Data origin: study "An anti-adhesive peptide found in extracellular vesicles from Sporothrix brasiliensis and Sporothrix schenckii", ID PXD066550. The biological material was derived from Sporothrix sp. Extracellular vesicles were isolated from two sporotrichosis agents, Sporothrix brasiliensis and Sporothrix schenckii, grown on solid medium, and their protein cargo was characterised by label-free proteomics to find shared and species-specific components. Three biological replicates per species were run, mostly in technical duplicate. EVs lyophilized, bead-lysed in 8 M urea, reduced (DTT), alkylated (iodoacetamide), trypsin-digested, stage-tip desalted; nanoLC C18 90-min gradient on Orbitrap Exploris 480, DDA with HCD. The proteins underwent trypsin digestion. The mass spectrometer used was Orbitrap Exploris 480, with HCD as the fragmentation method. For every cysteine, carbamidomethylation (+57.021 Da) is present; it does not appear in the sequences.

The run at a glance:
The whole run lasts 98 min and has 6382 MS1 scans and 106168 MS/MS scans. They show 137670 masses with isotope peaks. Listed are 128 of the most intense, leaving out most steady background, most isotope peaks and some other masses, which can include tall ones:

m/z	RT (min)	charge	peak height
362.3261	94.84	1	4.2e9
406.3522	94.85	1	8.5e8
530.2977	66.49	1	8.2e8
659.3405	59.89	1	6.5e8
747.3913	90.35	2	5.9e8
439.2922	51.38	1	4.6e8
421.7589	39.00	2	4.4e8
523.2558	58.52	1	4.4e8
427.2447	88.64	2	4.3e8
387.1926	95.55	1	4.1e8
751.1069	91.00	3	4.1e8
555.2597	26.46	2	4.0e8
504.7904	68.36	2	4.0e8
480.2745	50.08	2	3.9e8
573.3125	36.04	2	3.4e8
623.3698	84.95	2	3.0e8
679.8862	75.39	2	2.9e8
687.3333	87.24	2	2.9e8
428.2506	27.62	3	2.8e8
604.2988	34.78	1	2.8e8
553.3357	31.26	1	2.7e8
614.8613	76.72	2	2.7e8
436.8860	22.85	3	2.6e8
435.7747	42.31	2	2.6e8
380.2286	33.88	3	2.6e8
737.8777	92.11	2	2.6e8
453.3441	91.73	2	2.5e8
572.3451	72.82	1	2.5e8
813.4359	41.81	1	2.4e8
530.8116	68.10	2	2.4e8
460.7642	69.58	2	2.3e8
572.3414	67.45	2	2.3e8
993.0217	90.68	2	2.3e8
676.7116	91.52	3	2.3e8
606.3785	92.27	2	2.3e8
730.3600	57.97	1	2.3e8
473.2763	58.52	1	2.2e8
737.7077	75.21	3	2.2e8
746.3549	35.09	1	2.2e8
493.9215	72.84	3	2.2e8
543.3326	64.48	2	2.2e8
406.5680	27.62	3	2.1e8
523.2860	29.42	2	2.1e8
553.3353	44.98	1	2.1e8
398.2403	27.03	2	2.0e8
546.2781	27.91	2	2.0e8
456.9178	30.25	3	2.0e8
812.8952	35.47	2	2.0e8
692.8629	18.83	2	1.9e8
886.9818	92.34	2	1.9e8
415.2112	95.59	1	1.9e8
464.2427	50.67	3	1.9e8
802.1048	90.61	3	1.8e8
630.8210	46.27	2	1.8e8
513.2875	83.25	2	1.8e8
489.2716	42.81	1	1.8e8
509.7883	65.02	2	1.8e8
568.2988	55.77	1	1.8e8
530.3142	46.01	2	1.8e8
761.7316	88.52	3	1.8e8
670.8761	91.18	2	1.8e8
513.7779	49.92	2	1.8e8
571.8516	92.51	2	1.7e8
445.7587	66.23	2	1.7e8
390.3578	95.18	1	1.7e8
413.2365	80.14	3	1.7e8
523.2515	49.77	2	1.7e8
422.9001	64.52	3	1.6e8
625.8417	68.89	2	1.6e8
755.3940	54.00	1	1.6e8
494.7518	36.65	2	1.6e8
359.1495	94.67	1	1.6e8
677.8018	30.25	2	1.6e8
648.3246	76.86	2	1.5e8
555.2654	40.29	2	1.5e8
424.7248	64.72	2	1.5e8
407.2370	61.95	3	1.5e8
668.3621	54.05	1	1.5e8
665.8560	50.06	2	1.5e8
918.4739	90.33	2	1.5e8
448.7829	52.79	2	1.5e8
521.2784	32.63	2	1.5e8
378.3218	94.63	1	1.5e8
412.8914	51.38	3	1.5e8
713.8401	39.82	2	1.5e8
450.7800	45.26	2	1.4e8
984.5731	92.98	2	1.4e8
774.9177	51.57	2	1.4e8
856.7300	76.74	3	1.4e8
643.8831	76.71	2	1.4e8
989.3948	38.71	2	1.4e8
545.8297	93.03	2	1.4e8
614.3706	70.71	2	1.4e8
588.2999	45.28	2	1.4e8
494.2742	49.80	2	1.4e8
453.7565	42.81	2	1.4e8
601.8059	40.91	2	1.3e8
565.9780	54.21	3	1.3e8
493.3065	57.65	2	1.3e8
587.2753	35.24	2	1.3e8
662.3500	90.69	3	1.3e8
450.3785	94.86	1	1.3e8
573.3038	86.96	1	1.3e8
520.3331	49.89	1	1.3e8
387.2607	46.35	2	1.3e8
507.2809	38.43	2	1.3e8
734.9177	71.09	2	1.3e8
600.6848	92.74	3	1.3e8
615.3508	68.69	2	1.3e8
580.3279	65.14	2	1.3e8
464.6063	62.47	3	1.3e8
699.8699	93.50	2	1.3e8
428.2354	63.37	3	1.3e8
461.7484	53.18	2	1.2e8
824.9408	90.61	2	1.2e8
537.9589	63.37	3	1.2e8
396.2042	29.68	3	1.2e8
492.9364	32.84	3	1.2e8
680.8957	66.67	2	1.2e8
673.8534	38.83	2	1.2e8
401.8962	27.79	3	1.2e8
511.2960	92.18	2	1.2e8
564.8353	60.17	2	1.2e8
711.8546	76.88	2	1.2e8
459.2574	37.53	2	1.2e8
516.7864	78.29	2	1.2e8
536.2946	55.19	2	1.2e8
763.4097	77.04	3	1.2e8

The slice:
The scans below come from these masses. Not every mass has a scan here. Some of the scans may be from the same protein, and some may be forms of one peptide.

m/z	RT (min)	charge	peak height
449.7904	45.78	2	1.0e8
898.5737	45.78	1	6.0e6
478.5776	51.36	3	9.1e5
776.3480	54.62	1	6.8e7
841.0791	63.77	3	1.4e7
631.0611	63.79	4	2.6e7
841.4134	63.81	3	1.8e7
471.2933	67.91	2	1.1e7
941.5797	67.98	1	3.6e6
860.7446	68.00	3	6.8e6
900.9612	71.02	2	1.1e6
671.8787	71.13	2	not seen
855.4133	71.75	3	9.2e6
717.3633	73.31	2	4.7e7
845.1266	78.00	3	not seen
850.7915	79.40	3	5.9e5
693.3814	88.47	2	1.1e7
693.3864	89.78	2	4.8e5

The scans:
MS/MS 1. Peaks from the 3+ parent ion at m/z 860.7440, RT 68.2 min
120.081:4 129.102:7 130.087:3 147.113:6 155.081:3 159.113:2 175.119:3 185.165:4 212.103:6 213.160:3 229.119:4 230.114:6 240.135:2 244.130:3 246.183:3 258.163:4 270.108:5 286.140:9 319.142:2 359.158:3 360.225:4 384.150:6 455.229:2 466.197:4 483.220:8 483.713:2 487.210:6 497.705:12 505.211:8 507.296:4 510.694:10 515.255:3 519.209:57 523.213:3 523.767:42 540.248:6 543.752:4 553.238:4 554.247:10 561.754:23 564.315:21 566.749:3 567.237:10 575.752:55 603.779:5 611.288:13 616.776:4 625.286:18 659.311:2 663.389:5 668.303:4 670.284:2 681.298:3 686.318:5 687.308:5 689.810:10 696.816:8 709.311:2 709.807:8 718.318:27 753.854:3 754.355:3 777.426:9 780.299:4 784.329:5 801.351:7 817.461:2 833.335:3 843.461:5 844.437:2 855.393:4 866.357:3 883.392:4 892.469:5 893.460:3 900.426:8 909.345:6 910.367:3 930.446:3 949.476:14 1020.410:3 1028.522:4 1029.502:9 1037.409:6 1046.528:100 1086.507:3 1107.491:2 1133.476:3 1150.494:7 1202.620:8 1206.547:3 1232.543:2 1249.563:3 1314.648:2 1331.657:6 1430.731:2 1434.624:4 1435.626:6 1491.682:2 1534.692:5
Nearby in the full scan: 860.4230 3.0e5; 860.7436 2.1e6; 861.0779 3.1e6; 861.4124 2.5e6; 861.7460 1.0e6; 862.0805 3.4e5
Interpreted peaks: 147.113 = y1 | 246.183 = y2 | 360.225 = y3 | 507.296 = y4 | 564.315 = y5 | 663.389 = y6 | 777.426 = y7 | 949.476 = y9 | 1046.528 = y10 | 523.767 = y10(2+) | 1202.620 = y12 | 1331.657 = y13 | 1430.731 = y14 | 230.114 = b2 | 359.158 = b3 | 909.345 = b7 | 1037.409 = b8 | 519.209 = b8(2+) | 1150.494 = b9 | 575.752 = b9(2+) | 1249.563 = b10 | 625.286 = b10(2+) | 689.810 = b11(2+) | 1435.626 = b12 | 718.318 = b12(2+) | 1534.692 = b13 | 129.102 = y1-H2O | 130.087 = y1-NH3 | 1028.522 = y10-H2O | 1029.502 = y10-NH3 | 515.255 = y10-NH3(2+) | 1314.648 = y13-NH3 | 212.103 = b2-H2O | 510.694 = b8-NH3(2+) | 1133.476 = b9-NH3 | 566.749 = b9-H2O(2+) | 567.237 = b9-NH3(2+) | 1232.543 = b10-NH3 | 616.776 = b10-NH3(2+) | 681.298 = b11-NH3(2+) | 709.311 = b12-H2O(2+) | 709.807 = b12-NH3(2+) | 155.081 = int. PG | 185.165 = int. LV-CO | 213.160 = int. LV | 229.119 = int. VE | 270.108 = int. PGD | 286.140 = int. VEG | 319.142 = int. GFN | 384.150 = int. PGDN | 483.220 = int. PGDNV | 120.081 = immonium F
Peptide candidates:
1. [+43.0058]-SVEM[+15.9949]HHEQLVEGVPGDNVGFNVK | highly likely

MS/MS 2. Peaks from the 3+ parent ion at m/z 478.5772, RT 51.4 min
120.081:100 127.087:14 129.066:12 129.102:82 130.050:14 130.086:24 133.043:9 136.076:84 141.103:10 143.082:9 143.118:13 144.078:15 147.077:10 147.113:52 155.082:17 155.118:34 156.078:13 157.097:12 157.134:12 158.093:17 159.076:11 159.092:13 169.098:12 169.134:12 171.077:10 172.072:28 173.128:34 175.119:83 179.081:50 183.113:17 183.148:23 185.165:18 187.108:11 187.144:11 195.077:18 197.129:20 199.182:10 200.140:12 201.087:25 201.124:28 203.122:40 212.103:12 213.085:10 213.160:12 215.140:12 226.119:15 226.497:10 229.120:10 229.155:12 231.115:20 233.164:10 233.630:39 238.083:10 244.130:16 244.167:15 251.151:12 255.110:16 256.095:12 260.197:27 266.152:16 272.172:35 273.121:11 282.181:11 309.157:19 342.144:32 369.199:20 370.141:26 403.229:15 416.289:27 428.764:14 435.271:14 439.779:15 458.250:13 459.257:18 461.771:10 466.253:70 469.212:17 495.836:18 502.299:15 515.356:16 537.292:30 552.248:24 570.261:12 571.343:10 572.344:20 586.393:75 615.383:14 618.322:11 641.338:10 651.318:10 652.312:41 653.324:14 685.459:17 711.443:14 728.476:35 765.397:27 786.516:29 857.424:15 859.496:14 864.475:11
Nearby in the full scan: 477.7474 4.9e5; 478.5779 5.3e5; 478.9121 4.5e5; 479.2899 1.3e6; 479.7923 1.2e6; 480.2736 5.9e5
Interpreted peaks: 175.119 = y1 | 369.199 = y3 | 466.253 = y4 | 233.630 = y4(2+) | 537.292 = y5 | 652.312 = y6 | 765.397 = y7 | 864.475 = y8 | 370.141 = b2 | 469.212 = b3 | 570.261 = b4 | 158.093 = y1-NH3 | 552.248 = b4-H2O | 651.318 = b5-H2O | 179.081 = a1 | 342.144 = a2 | 226.119 = int. APG | 136.076 = immonium Y
Peptide candidates:
1. [+43.0058]-YYVTVIDAPGHR | highly likely

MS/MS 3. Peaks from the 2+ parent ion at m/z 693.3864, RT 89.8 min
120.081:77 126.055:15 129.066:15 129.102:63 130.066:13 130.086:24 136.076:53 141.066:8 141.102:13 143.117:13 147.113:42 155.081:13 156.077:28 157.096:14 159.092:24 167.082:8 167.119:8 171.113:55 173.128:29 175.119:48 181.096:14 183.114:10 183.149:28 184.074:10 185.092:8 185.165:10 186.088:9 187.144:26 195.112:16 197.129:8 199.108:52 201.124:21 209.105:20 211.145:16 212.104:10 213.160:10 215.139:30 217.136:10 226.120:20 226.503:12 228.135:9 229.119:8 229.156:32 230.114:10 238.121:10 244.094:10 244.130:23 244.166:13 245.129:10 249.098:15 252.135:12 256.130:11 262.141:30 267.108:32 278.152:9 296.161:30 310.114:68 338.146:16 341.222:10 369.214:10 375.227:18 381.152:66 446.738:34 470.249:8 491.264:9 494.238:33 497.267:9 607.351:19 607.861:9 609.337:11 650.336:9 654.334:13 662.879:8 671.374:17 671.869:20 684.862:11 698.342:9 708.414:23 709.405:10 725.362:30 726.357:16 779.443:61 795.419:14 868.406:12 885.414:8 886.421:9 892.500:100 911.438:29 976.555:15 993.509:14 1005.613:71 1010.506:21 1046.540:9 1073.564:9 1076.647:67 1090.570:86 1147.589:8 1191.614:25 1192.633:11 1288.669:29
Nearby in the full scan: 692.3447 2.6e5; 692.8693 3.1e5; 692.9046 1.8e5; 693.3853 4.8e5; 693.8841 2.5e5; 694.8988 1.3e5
Interpreted peaks: 175.119 = y1 | 708.414 = y6 | 779.443 = y7 | 1005.613 = y9 | 1076.647 = y10 | 607.351 = y11(2+) | 310.114 = b2 | 381.152 = b3 | 494.238 = b4 | 684.862 = precursor-NH3(2+) | 136.076 = immonium Y
Peptide candidates:
1. [+43.0058]-EHALLAYTLGVR | highly likely

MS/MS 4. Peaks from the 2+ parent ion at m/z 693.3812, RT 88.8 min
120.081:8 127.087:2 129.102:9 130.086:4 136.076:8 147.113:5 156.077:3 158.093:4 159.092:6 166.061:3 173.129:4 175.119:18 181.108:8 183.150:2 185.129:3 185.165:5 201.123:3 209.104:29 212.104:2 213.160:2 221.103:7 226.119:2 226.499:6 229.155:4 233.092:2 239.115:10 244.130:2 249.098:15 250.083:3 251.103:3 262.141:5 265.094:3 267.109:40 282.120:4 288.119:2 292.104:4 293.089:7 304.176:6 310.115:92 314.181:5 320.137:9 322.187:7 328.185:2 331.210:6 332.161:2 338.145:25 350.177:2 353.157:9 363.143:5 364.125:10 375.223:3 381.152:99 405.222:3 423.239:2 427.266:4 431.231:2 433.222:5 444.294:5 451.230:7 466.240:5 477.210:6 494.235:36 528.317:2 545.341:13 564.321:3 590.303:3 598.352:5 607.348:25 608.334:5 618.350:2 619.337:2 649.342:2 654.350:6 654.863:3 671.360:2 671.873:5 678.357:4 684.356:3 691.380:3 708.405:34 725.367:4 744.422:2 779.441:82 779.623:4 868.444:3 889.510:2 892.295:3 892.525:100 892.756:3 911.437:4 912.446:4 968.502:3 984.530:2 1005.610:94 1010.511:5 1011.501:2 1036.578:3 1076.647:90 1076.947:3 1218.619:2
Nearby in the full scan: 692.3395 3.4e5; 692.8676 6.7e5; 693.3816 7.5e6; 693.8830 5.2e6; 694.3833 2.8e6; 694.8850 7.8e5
Same precursor as scan 3. Recurring here: scan 3's b2, b3, b4, y1, y6, y7, y9 and y10.
Interpreted peaks: 175.119 = y1 | 331.210 = y3 | 444.294 = y4 | 545.341 = y5 | 708.405 = y6 | 779.441 = y7 | 892.525 = y8 | 1005.610 = y9 | 1076.647 = y10 | 310.115 = b2 | 381.152 = b3 | 494.235 = b4 | 678.357 = b6 | 158.093 = y1-NH3 | 314.181 = y3-NH3 | 427.266 = y4-NH3 | 528.317 = y5-NH3 | 691.380 = y6-NH3 | 598.352 = y11-H2O(2+) | 292.104 = b2-H2O | 363.143 = b3-H2O | 282.120 = a2 | 353.157 = a3 | 466.240 = a4 | 181.108 = int. HA-CO | 185.129 = int. AL | 209.104 = int. HA | 322.187 = int. HAL | 136.076 = immonium Y
Peptide candidates:
1. [+43.0058]-EHALLAYTLGVR | highly likely

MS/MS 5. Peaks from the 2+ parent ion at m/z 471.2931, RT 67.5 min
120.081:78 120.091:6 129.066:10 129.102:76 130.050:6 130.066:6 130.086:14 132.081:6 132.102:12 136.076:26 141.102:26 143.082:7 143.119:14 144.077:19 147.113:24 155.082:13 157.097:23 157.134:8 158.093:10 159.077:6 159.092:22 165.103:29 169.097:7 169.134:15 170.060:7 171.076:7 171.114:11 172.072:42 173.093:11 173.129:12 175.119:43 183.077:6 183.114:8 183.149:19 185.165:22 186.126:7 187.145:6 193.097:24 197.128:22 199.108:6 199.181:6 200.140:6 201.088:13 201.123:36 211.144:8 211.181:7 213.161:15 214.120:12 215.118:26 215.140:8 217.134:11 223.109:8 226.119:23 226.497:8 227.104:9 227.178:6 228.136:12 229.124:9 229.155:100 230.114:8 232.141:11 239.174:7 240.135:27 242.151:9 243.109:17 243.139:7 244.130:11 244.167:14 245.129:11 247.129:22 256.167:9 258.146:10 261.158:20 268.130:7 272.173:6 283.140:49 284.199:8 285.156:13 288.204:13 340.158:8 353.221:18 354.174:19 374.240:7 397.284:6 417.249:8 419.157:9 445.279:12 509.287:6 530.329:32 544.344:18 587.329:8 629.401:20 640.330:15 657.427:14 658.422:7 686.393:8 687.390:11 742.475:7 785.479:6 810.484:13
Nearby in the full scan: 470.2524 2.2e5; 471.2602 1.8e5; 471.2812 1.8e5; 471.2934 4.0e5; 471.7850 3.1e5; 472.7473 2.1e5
Interpreted peaks: 147.113 = y1 | 261.158 = y2 | 374.240 = y3 | 445.279 = y4 | 544.344 = y5 | 657.427 = y6 | 172.072 = b1 | 285.156 = b2 | 129.102 = y1-H2O | 130.086 = y1-NH3 | 244.130 = y2-NH3 | 268.130 = b2-NH3 | 144.077 = a1
Peptide candidates:
1. [+43.0058]-QLIVAINK | about even

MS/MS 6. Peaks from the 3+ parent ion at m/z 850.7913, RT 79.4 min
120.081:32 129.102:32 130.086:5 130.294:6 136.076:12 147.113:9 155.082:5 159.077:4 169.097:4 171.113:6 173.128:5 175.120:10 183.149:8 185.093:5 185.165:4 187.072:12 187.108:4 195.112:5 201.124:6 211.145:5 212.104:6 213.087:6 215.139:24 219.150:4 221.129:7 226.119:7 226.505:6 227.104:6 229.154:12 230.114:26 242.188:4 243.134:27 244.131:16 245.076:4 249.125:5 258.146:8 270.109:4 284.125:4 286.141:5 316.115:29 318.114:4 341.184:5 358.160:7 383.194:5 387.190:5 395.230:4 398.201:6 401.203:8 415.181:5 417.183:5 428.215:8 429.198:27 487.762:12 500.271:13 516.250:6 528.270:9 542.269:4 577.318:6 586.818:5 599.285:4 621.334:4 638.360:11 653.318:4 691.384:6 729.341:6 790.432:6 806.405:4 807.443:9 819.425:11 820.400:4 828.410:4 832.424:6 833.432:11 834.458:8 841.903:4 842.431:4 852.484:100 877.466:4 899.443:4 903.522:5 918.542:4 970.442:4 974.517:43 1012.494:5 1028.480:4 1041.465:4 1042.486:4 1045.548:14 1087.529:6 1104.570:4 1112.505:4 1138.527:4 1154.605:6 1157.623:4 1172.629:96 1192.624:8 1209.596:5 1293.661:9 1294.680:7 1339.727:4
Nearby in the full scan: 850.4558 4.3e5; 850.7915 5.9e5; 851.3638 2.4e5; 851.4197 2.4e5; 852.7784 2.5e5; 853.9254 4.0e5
Interpreted peaks: 147.113 = y1 | 577.318 = y5 | 790.432 = y7 | 877.466 = y8 | 974.517 = y9 | 487.762 = y9(2+) | 1045.548 = y10 | 1192.624 = y11 | 1293.661 = y12 | 243.134 = b2 | 401.203 = b4 | 129.102 = y1-H2O | 130.086 = y1-NH3 | 229.154 = y2-NH3 | 383.194 = b4-H2O | 215.139 = a2 | 398.201 = int. PSNV | 120.081 = immonium F
Peptide candidates:
1. IETGILKPGM[+15.9949]VVTFAPSNVTTEVK via the M+3 peak | highly likely
2. IETGILKP[+15.9949]GMVVTFAPSNVTTEVK via the M+3 peak | less likely
The site of the modification is ambiguous.

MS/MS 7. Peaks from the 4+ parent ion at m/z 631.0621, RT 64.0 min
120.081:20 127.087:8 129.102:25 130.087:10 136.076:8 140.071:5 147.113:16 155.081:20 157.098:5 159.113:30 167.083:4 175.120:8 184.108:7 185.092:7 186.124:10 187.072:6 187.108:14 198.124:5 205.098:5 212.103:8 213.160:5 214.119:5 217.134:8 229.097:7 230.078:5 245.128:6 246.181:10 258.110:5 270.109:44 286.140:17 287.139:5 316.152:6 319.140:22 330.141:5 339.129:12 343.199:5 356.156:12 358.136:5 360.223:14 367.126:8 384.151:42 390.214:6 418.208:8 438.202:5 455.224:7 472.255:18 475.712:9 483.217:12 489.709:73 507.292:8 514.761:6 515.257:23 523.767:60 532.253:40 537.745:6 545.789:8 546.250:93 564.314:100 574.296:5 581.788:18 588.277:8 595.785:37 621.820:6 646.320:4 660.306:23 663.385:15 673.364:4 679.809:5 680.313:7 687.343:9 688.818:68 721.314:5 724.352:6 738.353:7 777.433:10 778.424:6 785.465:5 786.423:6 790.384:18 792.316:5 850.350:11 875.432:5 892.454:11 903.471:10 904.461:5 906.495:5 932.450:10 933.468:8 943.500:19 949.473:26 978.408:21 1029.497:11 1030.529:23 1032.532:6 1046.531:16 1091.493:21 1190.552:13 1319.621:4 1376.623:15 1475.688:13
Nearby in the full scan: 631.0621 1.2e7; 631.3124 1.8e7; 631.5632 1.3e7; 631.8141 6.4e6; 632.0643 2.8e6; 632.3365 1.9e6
Compared with scan 1, the neutral mass is about 58.99 Da lighter. Shared peaks include scan 1's y3, y4, y5, y6, y7, y9, y10 and y10(2+). Shifted by that mass, divided by the ion's charge: scan 1's b7 to 850.350, b8 to 978.408, b8(2+) to 489.709, b9 to 1091.493, b9(2+) to 546.250.
Interpreted peaks: 147.113 = y1 | 246.181 = y2 | 360.223 = y3 | 507.292 = y4 | 564.314 = y5 | 663.385 = y6 | 777.433 = y7 | 892.454 = y8 | 949.473 = y9 | 1046.531 = y10 | 523.767 = y10(2+) | 187.108 = b2 | 316.152 = b3 | 721.314 = b6 | 850.350 = b7 | 978.408 = b8 | 489.709 = b8(2+) | 1091.493 = b9 | 546.250 = b9(2+) | 1190.552 = b10 | 595.785 = b10(2+) | 1319.621 = b11 | 660.306 = b11(2+) | 1376.623 = b12 | 688.818 = b12(2+) | 1475.688 = b13 | 738.353 = b13(2+) | 129.102 = y1-H2O | 130.087 = y1-NH3 | 343.199 = y3-NH3 | 875.432 = y8-NH3 | 932.450 = y9-NH3 | 1029.497 = y10-NH3 | 514.761 = y10-H2O(2+) | 515.257 = y10-NH3(2+) | 537.745 = b9-NH3(2+) | 679.809 = b12-H2O(2+) | 680.313 = b12-NH3(2+) | 159.113 = a2 | 127.087 = int. PG-CO | 155.081 = int. PG | 157.098 = int. GV | 186.124 = int. NV-CO | 187.072 = int. EG | 205.098 = int. GF | 213.160 = int. LV | 214.119 = int. NV | 230.078 = int. DN | 258.110 = int. EQ | 270.109 = int. PGD | 286.140 = int. VEG | 319.140 = int. GFN | 384.151 = int. PGDN | 418.208 = int. NVGF | 483.217 = int. PGDNV | 120.081 = immonium F
Peptide candidates:
1. SVEMHHEQLVEGVPGDNVGFNVK | almost certain

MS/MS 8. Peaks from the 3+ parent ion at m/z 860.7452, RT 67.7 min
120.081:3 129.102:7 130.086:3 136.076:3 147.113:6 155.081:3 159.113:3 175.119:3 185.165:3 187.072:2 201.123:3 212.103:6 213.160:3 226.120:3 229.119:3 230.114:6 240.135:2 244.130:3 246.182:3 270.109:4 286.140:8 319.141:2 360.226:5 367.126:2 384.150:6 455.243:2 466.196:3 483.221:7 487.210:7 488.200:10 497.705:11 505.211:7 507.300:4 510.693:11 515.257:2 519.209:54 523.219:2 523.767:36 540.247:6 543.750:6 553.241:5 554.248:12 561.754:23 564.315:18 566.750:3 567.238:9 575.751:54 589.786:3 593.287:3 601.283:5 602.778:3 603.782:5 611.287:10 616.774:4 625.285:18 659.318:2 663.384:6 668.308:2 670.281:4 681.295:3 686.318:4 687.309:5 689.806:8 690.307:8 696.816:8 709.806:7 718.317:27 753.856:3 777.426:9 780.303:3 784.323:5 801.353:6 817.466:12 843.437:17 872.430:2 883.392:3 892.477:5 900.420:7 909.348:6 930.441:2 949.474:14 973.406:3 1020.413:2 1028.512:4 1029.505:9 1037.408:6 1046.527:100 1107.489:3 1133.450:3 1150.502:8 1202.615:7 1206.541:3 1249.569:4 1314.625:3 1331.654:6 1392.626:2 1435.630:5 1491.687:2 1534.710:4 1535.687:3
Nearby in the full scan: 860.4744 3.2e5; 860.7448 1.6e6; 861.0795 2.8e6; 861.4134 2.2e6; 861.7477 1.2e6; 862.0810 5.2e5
Same precursor as scan 1. Recurring here: scan 1's y5, y6, y7, y9, y10, y10(2+), y12 and y13.
Interpreted peaks: 147.113 = y1 | 246.182 = y2 | 360.226 = y3 | 564.315 = y5 | 663.384 = y6 | 777.426 = y7 | 949.474 = y9 | 1046.527 = y10 | 523.767 = y10(2+) | 1202.615 = y12 | 1331.654 = y13 | 230.114 = b2 | 780.303 = b6 | 909.348 = b7 | 1037.408 = b8 | 519.209 = b8(2+) | 1150.502 = b9 | 575.751 = b9(2+) | 1249.569 = b10 | 625.285 = b10(2+) | 689.806 = b11(2+) | 1435.630 = b12 | 718.317 = b12(2+) | 1534.710 = b13 | 129.102 = y1-H2O | 130.086 = y1-NH3 | 1028.512 = y10-H2O | 1029.505 = y10-NH3 | 515.257 = y10-NH3(2+) | 1314.625 = y13-NH3 | 212.103 = b2-H2O | 510.693 = b8-NH3(2+) | 566.750 = b9-H2O(2+) | 567.238 = b9-NH3(2+) | 616.774 = b10-NH3(2+) | 681.295 = b11-NH3(2+) | 709.806 = b12-NH3(2+) | 155.081 = int. PG | 185.165 = int. LV-CO | 187.072 = int. EG | 201.123 = int. VE-CO | 213.160 = int. LV | 229.119 = int. VE | 270.109 = int. PGD | 286.140 = int. VEG | 319.141 = int. GFN | 384.150 = int. PGDN | 483.221 = int. PGDNV | 120.081 = immonium F | 690.307 = b11(2+) isotope
Peptide candidates:
1. [+43.0058]-SVEM[+15.9949]HHEQLVEGVPGDNVGFNVK | highly likely

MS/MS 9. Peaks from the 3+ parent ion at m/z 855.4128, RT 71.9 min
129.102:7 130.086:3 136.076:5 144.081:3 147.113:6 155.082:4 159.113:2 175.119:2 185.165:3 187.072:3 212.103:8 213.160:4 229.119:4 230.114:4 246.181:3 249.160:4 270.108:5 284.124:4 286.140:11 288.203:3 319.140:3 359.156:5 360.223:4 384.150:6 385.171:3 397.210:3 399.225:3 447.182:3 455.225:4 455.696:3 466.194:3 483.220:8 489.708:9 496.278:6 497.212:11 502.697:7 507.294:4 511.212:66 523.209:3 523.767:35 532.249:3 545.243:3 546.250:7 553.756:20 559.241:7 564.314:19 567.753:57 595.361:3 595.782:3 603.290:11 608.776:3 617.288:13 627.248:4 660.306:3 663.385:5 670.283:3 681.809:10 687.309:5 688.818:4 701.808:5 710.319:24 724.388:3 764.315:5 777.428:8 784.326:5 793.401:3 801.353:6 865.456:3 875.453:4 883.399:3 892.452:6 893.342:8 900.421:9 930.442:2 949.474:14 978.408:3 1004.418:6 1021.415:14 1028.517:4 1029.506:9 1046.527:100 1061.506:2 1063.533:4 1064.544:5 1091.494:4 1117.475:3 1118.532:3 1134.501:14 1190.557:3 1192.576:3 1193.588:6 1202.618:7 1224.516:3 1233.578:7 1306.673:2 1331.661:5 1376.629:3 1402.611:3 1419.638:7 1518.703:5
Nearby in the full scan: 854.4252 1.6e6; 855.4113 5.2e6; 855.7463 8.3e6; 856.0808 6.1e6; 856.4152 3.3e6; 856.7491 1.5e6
Compared with scan 1, this peptide measures about 15.99 Da lighter. Recurring here: that scan's y5, y6, y7, y9, y10, y10(2+), y12 and y13. Moved by the same mass, divided by the ion's charge: scan 1's b8 to 1021.415, b8(2+) to 511.212, b9 to 1134.501, b9(2+) to 567.753, b10 to 1233.578.
Interpreted peaks: 147.113 = y1 | 246.181 = y2 | 360.223 = y3 | 507.294 = y4 | 564.314 = y5 | 663.385 = y6 | 777.428 = y7 | 892.452 = y8 | 949.474 = y9 | 1046.527 = y10 | 523.767 = y10(2+) | 1202.618 = y12 | 1331.661 = y13 | 230.114 = b2 | 359.156 = b3 | 764.315 = b6 | 447.182 = b7(2+) | 1021.415 = b8 | 511.212 = b8(2+) | 1134.501 = b9 | 567.753 = b9(2+) | 1233.578 = b10 | 617.288 = b10(2+) | 681.809 = b11(2+) | 1419.638 = b12 | 710.319 = b12(2+) | 1518.703 = b13 | 129.102 = y1-H2O | 130.086 = y1-NH3 | 1028.517 = y10-H2O | 1029.506 = y10-NH3 | 212.103 = b2-H2O | 502.697 = b8-NH3(2+) | 1117.475 = b9-NH3 | 559.241 = b9-NH3(2+) | 608.776 = b10-NH3(2+) | 1402.611 = b12-NH3 | 701.808 = b12-NH3(2+) | 155.082 = int. PG | 185.165 = int. LV-CO | 187.072 = int. EG | 213.160 = int. LV | 229.119 = int. VE | 270.108 = int. PGD | 286.140 = int. VEG | 319.140 = int. GFN | 384.150 = int. PGDN | 399.225 = int. LVEG | 483.220 = int. PGDNV
Peptide candidates:
1. [+43.0058]-SVEMHHEQLVEGVPGDNVGFNVK | highly likely

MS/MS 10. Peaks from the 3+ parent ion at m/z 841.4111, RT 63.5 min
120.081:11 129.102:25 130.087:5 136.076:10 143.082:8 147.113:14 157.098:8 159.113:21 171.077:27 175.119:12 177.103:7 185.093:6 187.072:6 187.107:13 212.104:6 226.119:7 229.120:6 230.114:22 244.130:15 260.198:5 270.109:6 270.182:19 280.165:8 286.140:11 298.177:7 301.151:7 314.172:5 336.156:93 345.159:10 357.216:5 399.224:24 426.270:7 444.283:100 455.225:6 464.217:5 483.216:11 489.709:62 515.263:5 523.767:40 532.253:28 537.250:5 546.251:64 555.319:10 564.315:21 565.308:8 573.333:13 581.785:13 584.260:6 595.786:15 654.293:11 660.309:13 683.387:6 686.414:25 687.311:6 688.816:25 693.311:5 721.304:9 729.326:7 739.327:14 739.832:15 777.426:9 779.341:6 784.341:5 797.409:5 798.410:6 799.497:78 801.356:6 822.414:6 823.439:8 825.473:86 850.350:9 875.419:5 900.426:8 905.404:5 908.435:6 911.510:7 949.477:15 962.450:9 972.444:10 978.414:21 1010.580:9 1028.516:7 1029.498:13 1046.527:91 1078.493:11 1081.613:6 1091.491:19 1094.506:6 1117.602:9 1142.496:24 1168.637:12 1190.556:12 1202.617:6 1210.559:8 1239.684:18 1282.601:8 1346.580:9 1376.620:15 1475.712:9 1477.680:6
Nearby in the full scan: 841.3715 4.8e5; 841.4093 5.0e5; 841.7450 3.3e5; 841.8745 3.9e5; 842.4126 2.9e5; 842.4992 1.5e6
Interpreted peaks: 147.113 = y1 | 564.315 = y5 | 777.426 = y7 | 949.477 = y9 | 1046.527 = y10 | 523.767 = y10(2+) | 1202.617 = y12 | 187.107 = b2 | 721.304 = b6 | 850.350 = b7 | 978.414 = b8 | 489.709 = b8(2+) | 1091.491 = b9 | 546.251 = b9(2+) | 1190.556 = b10 | 595.786 = b10(2+) | 660.309 = b11(2+) | 1376.620 = b12 | 688.816 = b12(2+) | 1475.712 = b13 | 129.102 = y1-H2O | 130.087 = y1-NH3 | 875.419 = y8-NH3 | 1028.516 = y10-H2O | 1029.498 = y10-NH3 | 537.250 = b9-H2O(2+) | 159.113 = a2 | 693.311 = a6 | 270.109 = int. PGD | 286.140 = int. VEG | 399.224 = int. LVEG | 483.216 = int. PGDNV | 120.081 = immonium F
Peptide candidates:
1. SVEMHHEQLVEGVPGDNVGFNVK via the M+1 peak | almost certain

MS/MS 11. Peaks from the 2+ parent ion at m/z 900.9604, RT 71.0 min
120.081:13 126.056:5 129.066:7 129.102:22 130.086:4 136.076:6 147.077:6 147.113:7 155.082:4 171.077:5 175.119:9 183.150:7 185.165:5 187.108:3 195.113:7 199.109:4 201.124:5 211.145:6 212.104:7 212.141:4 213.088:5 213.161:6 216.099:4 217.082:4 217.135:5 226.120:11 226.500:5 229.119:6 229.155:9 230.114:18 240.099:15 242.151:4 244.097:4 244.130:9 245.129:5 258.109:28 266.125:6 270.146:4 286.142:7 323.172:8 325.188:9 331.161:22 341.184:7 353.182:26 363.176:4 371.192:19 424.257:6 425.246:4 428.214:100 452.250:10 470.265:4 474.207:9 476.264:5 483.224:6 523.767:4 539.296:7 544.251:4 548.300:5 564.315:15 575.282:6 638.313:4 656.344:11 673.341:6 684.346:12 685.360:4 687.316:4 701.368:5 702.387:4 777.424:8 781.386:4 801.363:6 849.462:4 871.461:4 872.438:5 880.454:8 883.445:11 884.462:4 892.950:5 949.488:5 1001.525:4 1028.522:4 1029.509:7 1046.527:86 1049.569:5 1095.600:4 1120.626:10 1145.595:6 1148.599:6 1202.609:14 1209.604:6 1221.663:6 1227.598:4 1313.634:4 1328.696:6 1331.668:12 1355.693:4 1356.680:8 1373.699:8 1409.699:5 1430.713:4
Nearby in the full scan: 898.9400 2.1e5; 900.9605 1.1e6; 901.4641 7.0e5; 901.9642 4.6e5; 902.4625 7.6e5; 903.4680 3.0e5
Against scan 7, this peptide measures about 720.31 Da lighter. The peaks in common include that scan's y1, y5, y7, y10 and y10(2+).
Interpreted peaks: 147.113 = y1 | 564.315 = y5 | 777.424 = y7 | 1046.527 = y10 | 523.767 = y10(2+) | 1145.595 = y11 | 1202.609 = y12 | 1331.668 = y13 | 1430.713 = y14 | 258.109 = b2 | 371.192 = b3 | 470.265 = b4 | 129.102 = y1-H2O | 130.086 = y1-NH3 | 229.155 = y2-NH3 | 1028.522 = y10-H2O | 1029.509 = y10-NH3 | 1313.634 = y13-H2O | 240.099 = b2-H2O | 353.182 = b3-H2O | 452.250 = b4-H2O | 638.313 = b6-H2O | 230.114 = a2 | 286.142 = int. VEG | 120.081 = immonium F
Peptide candidates:
1. EQLVEGVPGDNVGFNVK | almost certain

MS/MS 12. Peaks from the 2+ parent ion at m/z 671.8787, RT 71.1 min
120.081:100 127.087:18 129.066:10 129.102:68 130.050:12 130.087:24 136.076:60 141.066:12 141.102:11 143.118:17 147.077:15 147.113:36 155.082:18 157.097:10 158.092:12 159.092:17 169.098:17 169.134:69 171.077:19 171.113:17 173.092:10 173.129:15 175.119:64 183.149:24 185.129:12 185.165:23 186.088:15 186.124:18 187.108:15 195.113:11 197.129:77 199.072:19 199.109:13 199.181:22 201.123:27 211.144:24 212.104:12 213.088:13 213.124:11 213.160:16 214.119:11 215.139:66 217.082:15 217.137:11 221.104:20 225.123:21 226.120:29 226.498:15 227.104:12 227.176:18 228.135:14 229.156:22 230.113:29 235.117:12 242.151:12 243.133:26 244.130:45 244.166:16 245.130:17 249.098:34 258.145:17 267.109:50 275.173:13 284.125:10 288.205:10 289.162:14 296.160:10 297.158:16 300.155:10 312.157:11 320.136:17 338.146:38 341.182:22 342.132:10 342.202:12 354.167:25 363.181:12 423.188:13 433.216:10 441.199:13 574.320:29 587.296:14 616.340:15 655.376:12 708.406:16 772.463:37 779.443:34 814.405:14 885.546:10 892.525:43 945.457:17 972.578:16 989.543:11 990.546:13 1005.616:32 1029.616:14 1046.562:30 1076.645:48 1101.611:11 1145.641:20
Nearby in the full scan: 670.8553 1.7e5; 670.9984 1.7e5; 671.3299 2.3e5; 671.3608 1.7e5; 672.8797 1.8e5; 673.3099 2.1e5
Compared with scan 4, this peptide measures about 43.01 Da lighter. Shared peaks include scan 4's y1, y6, y7, y8, y9 and y10. Moved by the same mass: scan 4's b2 to 267.109, b3 to 338.146.
Interpreted peaks: 175.119 = y1 | 708.406 = y6 | 779.443 = y7 | 892.525 = y8 | 1005.616 = y9 | 1076.645 = y10 | 267.109 = b2 | 338.146 = b3 | 158.092 = y1-NH3 | 249.098 = b2-H2O | 320.136 = b3-H2O | 433.216 = b4-H2O | 136.076 = immonium Y
Peptide candidates:
1. EHALLAYTLGVR | almost certain

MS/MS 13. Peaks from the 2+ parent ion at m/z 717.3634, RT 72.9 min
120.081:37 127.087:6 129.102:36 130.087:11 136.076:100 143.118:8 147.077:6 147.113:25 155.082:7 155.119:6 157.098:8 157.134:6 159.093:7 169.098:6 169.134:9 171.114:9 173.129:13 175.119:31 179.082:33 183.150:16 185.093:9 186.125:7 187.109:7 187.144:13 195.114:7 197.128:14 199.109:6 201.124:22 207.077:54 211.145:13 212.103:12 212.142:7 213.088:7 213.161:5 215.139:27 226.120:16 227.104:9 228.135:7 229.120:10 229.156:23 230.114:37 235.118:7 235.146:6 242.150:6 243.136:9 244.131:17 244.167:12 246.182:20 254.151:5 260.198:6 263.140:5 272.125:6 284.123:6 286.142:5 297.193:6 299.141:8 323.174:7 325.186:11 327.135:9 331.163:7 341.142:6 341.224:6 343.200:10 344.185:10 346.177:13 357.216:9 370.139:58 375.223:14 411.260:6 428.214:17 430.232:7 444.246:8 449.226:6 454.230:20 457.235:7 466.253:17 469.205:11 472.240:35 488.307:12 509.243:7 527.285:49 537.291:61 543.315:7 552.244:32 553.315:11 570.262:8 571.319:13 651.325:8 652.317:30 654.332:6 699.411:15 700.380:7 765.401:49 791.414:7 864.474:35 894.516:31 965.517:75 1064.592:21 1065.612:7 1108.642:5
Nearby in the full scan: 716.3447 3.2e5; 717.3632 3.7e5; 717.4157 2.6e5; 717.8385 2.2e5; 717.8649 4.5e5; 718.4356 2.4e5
The same neutral mass as scan 2, at another charge, but 22 min later. Recurring here: that scan's b3, b4, y1, y4, y5, y6, y7 and y8.
Interpreted peaks: 175.119 = y1 | 466.253 = y4 | 537.291 = y5 | 652.317 = y6 | 765.401 = y7 | 864.474 = y8 | 965.517 = y9 | 1064.592 = y10 | 207.077 = b1 | 370.139 = b2 | 469.205 = b3 | 570.262 = b4 | 449.226 = y4-NH3 | 552.244 = b4-H2O | 179.082 = a1 | 226.120 = int. APG | 284.123 = int. DAP | 136.076 = immonium Y
Peptide candidates:
1. [+43.0058]-YYVTVIDAPGHR | highly likely

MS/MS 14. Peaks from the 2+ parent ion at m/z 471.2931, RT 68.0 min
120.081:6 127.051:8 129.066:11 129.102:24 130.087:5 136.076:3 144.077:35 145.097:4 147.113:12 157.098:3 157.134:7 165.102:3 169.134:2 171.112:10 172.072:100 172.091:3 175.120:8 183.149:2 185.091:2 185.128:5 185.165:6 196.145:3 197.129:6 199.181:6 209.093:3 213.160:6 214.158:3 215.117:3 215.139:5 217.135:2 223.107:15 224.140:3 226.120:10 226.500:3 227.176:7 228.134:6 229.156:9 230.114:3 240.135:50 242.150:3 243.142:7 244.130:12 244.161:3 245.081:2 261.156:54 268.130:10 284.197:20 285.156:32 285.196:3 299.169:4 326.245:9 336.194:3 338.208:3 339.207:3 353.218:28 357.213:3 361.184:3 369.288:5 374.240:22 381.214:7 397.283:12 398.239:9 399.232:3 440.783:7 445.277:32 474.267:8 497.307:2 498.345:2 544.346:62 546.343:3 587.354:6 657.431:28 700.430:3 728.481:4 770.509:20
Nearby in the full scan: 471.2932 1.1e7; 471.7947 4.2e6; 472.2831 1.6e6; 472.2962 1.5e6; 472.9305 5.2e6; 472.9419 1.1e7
Interpreted peaks: 147.113 = y1 | 261.156 = y2 | 374.240 = y3 | 445.277 = y4 | 544.346 = y5 | 657.431 = y6 | 770.509 = y7 | 172.072 = b1 | 285.156 = b2 | 398.239 = b3 | 497.307 = b4 | 129.102 = y1-H2O | 130.087 = y1-NH3 | 244.130 = y2-NH3 | 357.213 = y3-NH3 | 268.130 = b2-NH3 | 381.214 = b3-NH3 | 144.077 = a1 | 157.134 = int. AI-CO | 171.112 = int. VA | 185.128 = int. AI | 185.165 = int. IV-CO | 199.181 = int. LI-CO | 213.160 = int. IV | 227.176 = int. LI | 228.134 = int. IN | 284.197 = int. IVA | 299.169 = int. AIN | 326.245 = int. LIV | 397.283 = int. LIVA
Peptide candidates:
1. [+43.0058]-QLIVAINK | highly likely

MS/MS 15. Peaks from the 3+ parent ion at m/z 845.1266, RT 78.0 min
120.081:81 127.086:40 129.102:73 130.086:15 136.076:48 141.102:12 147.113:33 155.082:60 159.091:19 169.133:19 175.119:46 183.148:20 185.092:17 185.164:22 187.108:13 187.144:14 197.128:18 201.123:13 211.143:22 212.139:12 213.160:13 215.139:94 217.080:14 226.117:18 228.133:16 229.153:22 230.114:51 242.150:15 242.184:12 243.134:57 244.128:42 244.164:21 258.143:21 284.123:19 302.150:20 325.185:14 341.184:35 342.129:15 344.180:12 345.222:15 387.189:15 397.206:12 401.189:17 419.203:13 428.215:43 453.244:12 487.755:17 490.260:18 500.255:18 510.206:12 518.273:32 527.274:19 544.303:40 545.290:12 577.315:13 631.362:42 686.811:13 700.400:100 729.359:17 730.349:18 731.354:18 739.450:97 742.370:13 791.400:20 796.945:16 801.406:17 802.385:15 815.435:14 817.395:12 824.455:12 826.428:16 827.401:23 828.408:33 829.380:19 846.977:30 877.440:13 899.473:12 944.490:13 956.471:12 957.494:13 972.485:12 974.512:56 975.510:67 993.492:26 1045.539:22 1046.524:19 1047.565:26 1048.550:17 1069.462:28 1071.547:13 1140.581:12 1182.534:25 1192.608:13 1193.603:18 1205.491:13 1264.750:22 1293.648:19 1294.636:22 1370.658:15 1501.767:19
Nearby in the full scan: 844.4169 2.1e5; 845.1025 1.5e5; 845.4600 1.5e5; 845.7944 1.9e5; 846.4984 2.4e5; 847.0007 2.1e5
Interpreted peaks: 147.113 = y1 | 577.315 = y5 | 877.440 = y8 | 974.512 = y9 | 487.755 = y9(2+) | 1045.539 = y10 | 1192.608 = y11 | 1293.648 = y12 | 243.134 = b2 | 344.180 = b3 | 129.102 = y1-H2O | 130.086 = y1-NH3 | 229.153 = y2-NH3 | 957.494 = y9-NH3 | 944.490 = y18-NH3(2+) | 215.139 = a2 | 120.081 = immonium F | 975.510 = y9 isotope | 1193.603 = y11 isotope
Peptide candidates:
1. IETGILKPGMVVTFAPSNVTTEVK via the M+2 peak | highly likely

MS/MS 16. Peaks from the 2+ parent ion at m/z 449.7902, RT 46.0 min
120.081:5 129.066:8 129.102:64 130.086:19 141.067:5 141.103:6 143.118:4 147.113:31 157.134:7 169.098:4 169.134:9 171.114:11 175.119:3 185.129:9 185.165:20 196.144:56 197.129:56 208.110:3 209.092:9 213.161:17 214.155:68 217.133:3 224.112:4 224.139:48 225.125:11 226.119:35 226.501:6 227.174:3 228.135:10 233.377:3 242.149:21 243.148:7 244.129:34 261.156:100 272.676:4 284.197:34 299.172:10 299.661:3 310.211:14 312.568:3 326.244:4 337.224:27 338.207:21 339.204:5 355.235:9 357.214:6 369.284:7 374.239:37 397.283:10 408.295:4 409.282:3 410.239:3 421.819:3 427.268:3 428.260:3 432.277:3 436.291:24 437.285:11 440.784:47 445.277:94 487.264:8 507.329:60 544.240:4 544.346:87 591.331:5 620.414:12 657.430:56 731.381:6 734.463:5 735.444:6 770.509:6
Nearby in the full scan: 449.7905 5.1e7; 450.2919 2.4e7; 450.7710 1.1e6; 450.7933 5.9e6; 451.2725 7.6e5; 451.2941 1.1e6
Relative to scan 14, this peptide measures about 43.01 Da lighter. Shared peaks include that scan's y1, y2, y3, y4, y5, y6 and y7. Moved by the same mass: that scan's b2 to 242.149, b3 to 355.235.
Interpreted peaks: 147.113 = y1 | 261.156 = y2 | 374.239 = y3 | 445.277 = y4 | 544.346 = y5 | 272.676 = y5(2+) | 657.430 = y6 | 770.509 = y7 | 242.149 = b2 | 355.235 = b3 | 129.102 = y1-H2O | 130.086 = y1-NH3 | 244.129 = y2-NH3 | 357.214 = y3-NH3 | 427.268 = y4-H2O | 224.139 = b2-H2O | 225.125 = b2-NH3 | 337.224 = b3-H2O | 338.207 = b3-NH3 | 436.291 = b4-H2O | 507.329 = b5-H2O | 620.414 = b6-H2O | 734.463 = b7-H2O | 735.444 = b7-NH3 | 214.155 = a2 | 440.784 = precursor-H2O(2+) | 143.118 = int. VA-CO | 157.134 = int. AI-CO | 171.114 = int. VA | 185.129 = int. AI | 185.165 = int. IV-CO | 213.161 = int. IV | 227.174 = int. LI | 228.135 = int. IN | 284.197 = int. IVA | 299.172 = int. AIN | 326.244 = int. LIV | 397.283 = int. LIVA
Peptide candidates:
1. QLIVAINK | almost certain

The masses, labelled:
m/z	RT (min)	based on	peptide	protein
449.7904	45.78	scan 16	QLIVAINK	TEF1
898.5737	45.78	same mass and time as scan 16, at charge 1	QLIVAINK	TEF1
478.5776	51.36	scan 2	[+43.0058]-YYVTVIDAPGHR	TEF1
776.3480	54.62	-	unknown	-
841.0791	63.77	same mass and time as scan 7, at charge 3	SVEMHHEQLVEGVPGDNVGFNVK	a variant or close relative of TEF1
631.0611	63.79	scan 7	SVEMHHEQLVEGVPGDNVGFNVK	a variant or close relative of TEF1
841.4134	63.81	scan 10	SVEMHHEQLVEGVPGDNVGFNVK via the M+1 peak	a variant or close relative of TEF1
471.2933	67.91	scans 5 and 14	[+43.0058]-QLIVAINK	TEF1
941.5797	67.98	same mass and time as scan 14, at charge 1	[+43.0058]-QLIVAINK	TEF1
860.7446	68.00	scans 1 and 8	[+43.0058]-SVEM[+15.9949]HHEQLVEGVPGDNVGFNVK	a variant or close relative of TEF1
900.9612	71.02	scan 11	EQLVEGVPGDNVGFNVK	a variant or close relative of TEF1
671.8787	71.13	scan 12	EHALLAYTLGVR	TEF1
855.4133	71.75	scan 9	[+43.0058]-SVEMHHEQLVEGVPGDNVGFNVK	a variant or close relative of TEF1
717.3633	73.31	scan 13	[+43.0058]-YYVTVIDAPGHR	TEF1
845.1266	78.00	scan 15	IETGILKPGMVVTFAPSNVTTEVK via the M+2 peak	a variant or close relative of TEF1
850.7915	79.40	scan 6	IETGILKPGM[+15.9949]VVTFAPSNVTTEVK via the M+3 peak (site uncertain)	a variant or close relative of TEF1
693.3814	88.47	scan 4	[+43.0058]-EHALLAYTLGVR	TEF1
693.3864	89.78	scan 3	[+43.0058]-EHALLAYTLGVR	TEF1

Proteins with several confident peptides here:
- Scans 1, 2, 3, 4, 6, 7, 8, 9, 10, 11, 12, 13, 14, 15 and 16: 6 peptides of Elongation factor 1-alpha (TEF1, A0ABP0B477, Sporothrix eucalyptigena) or of its close relatives. Scan 5 may belong here too.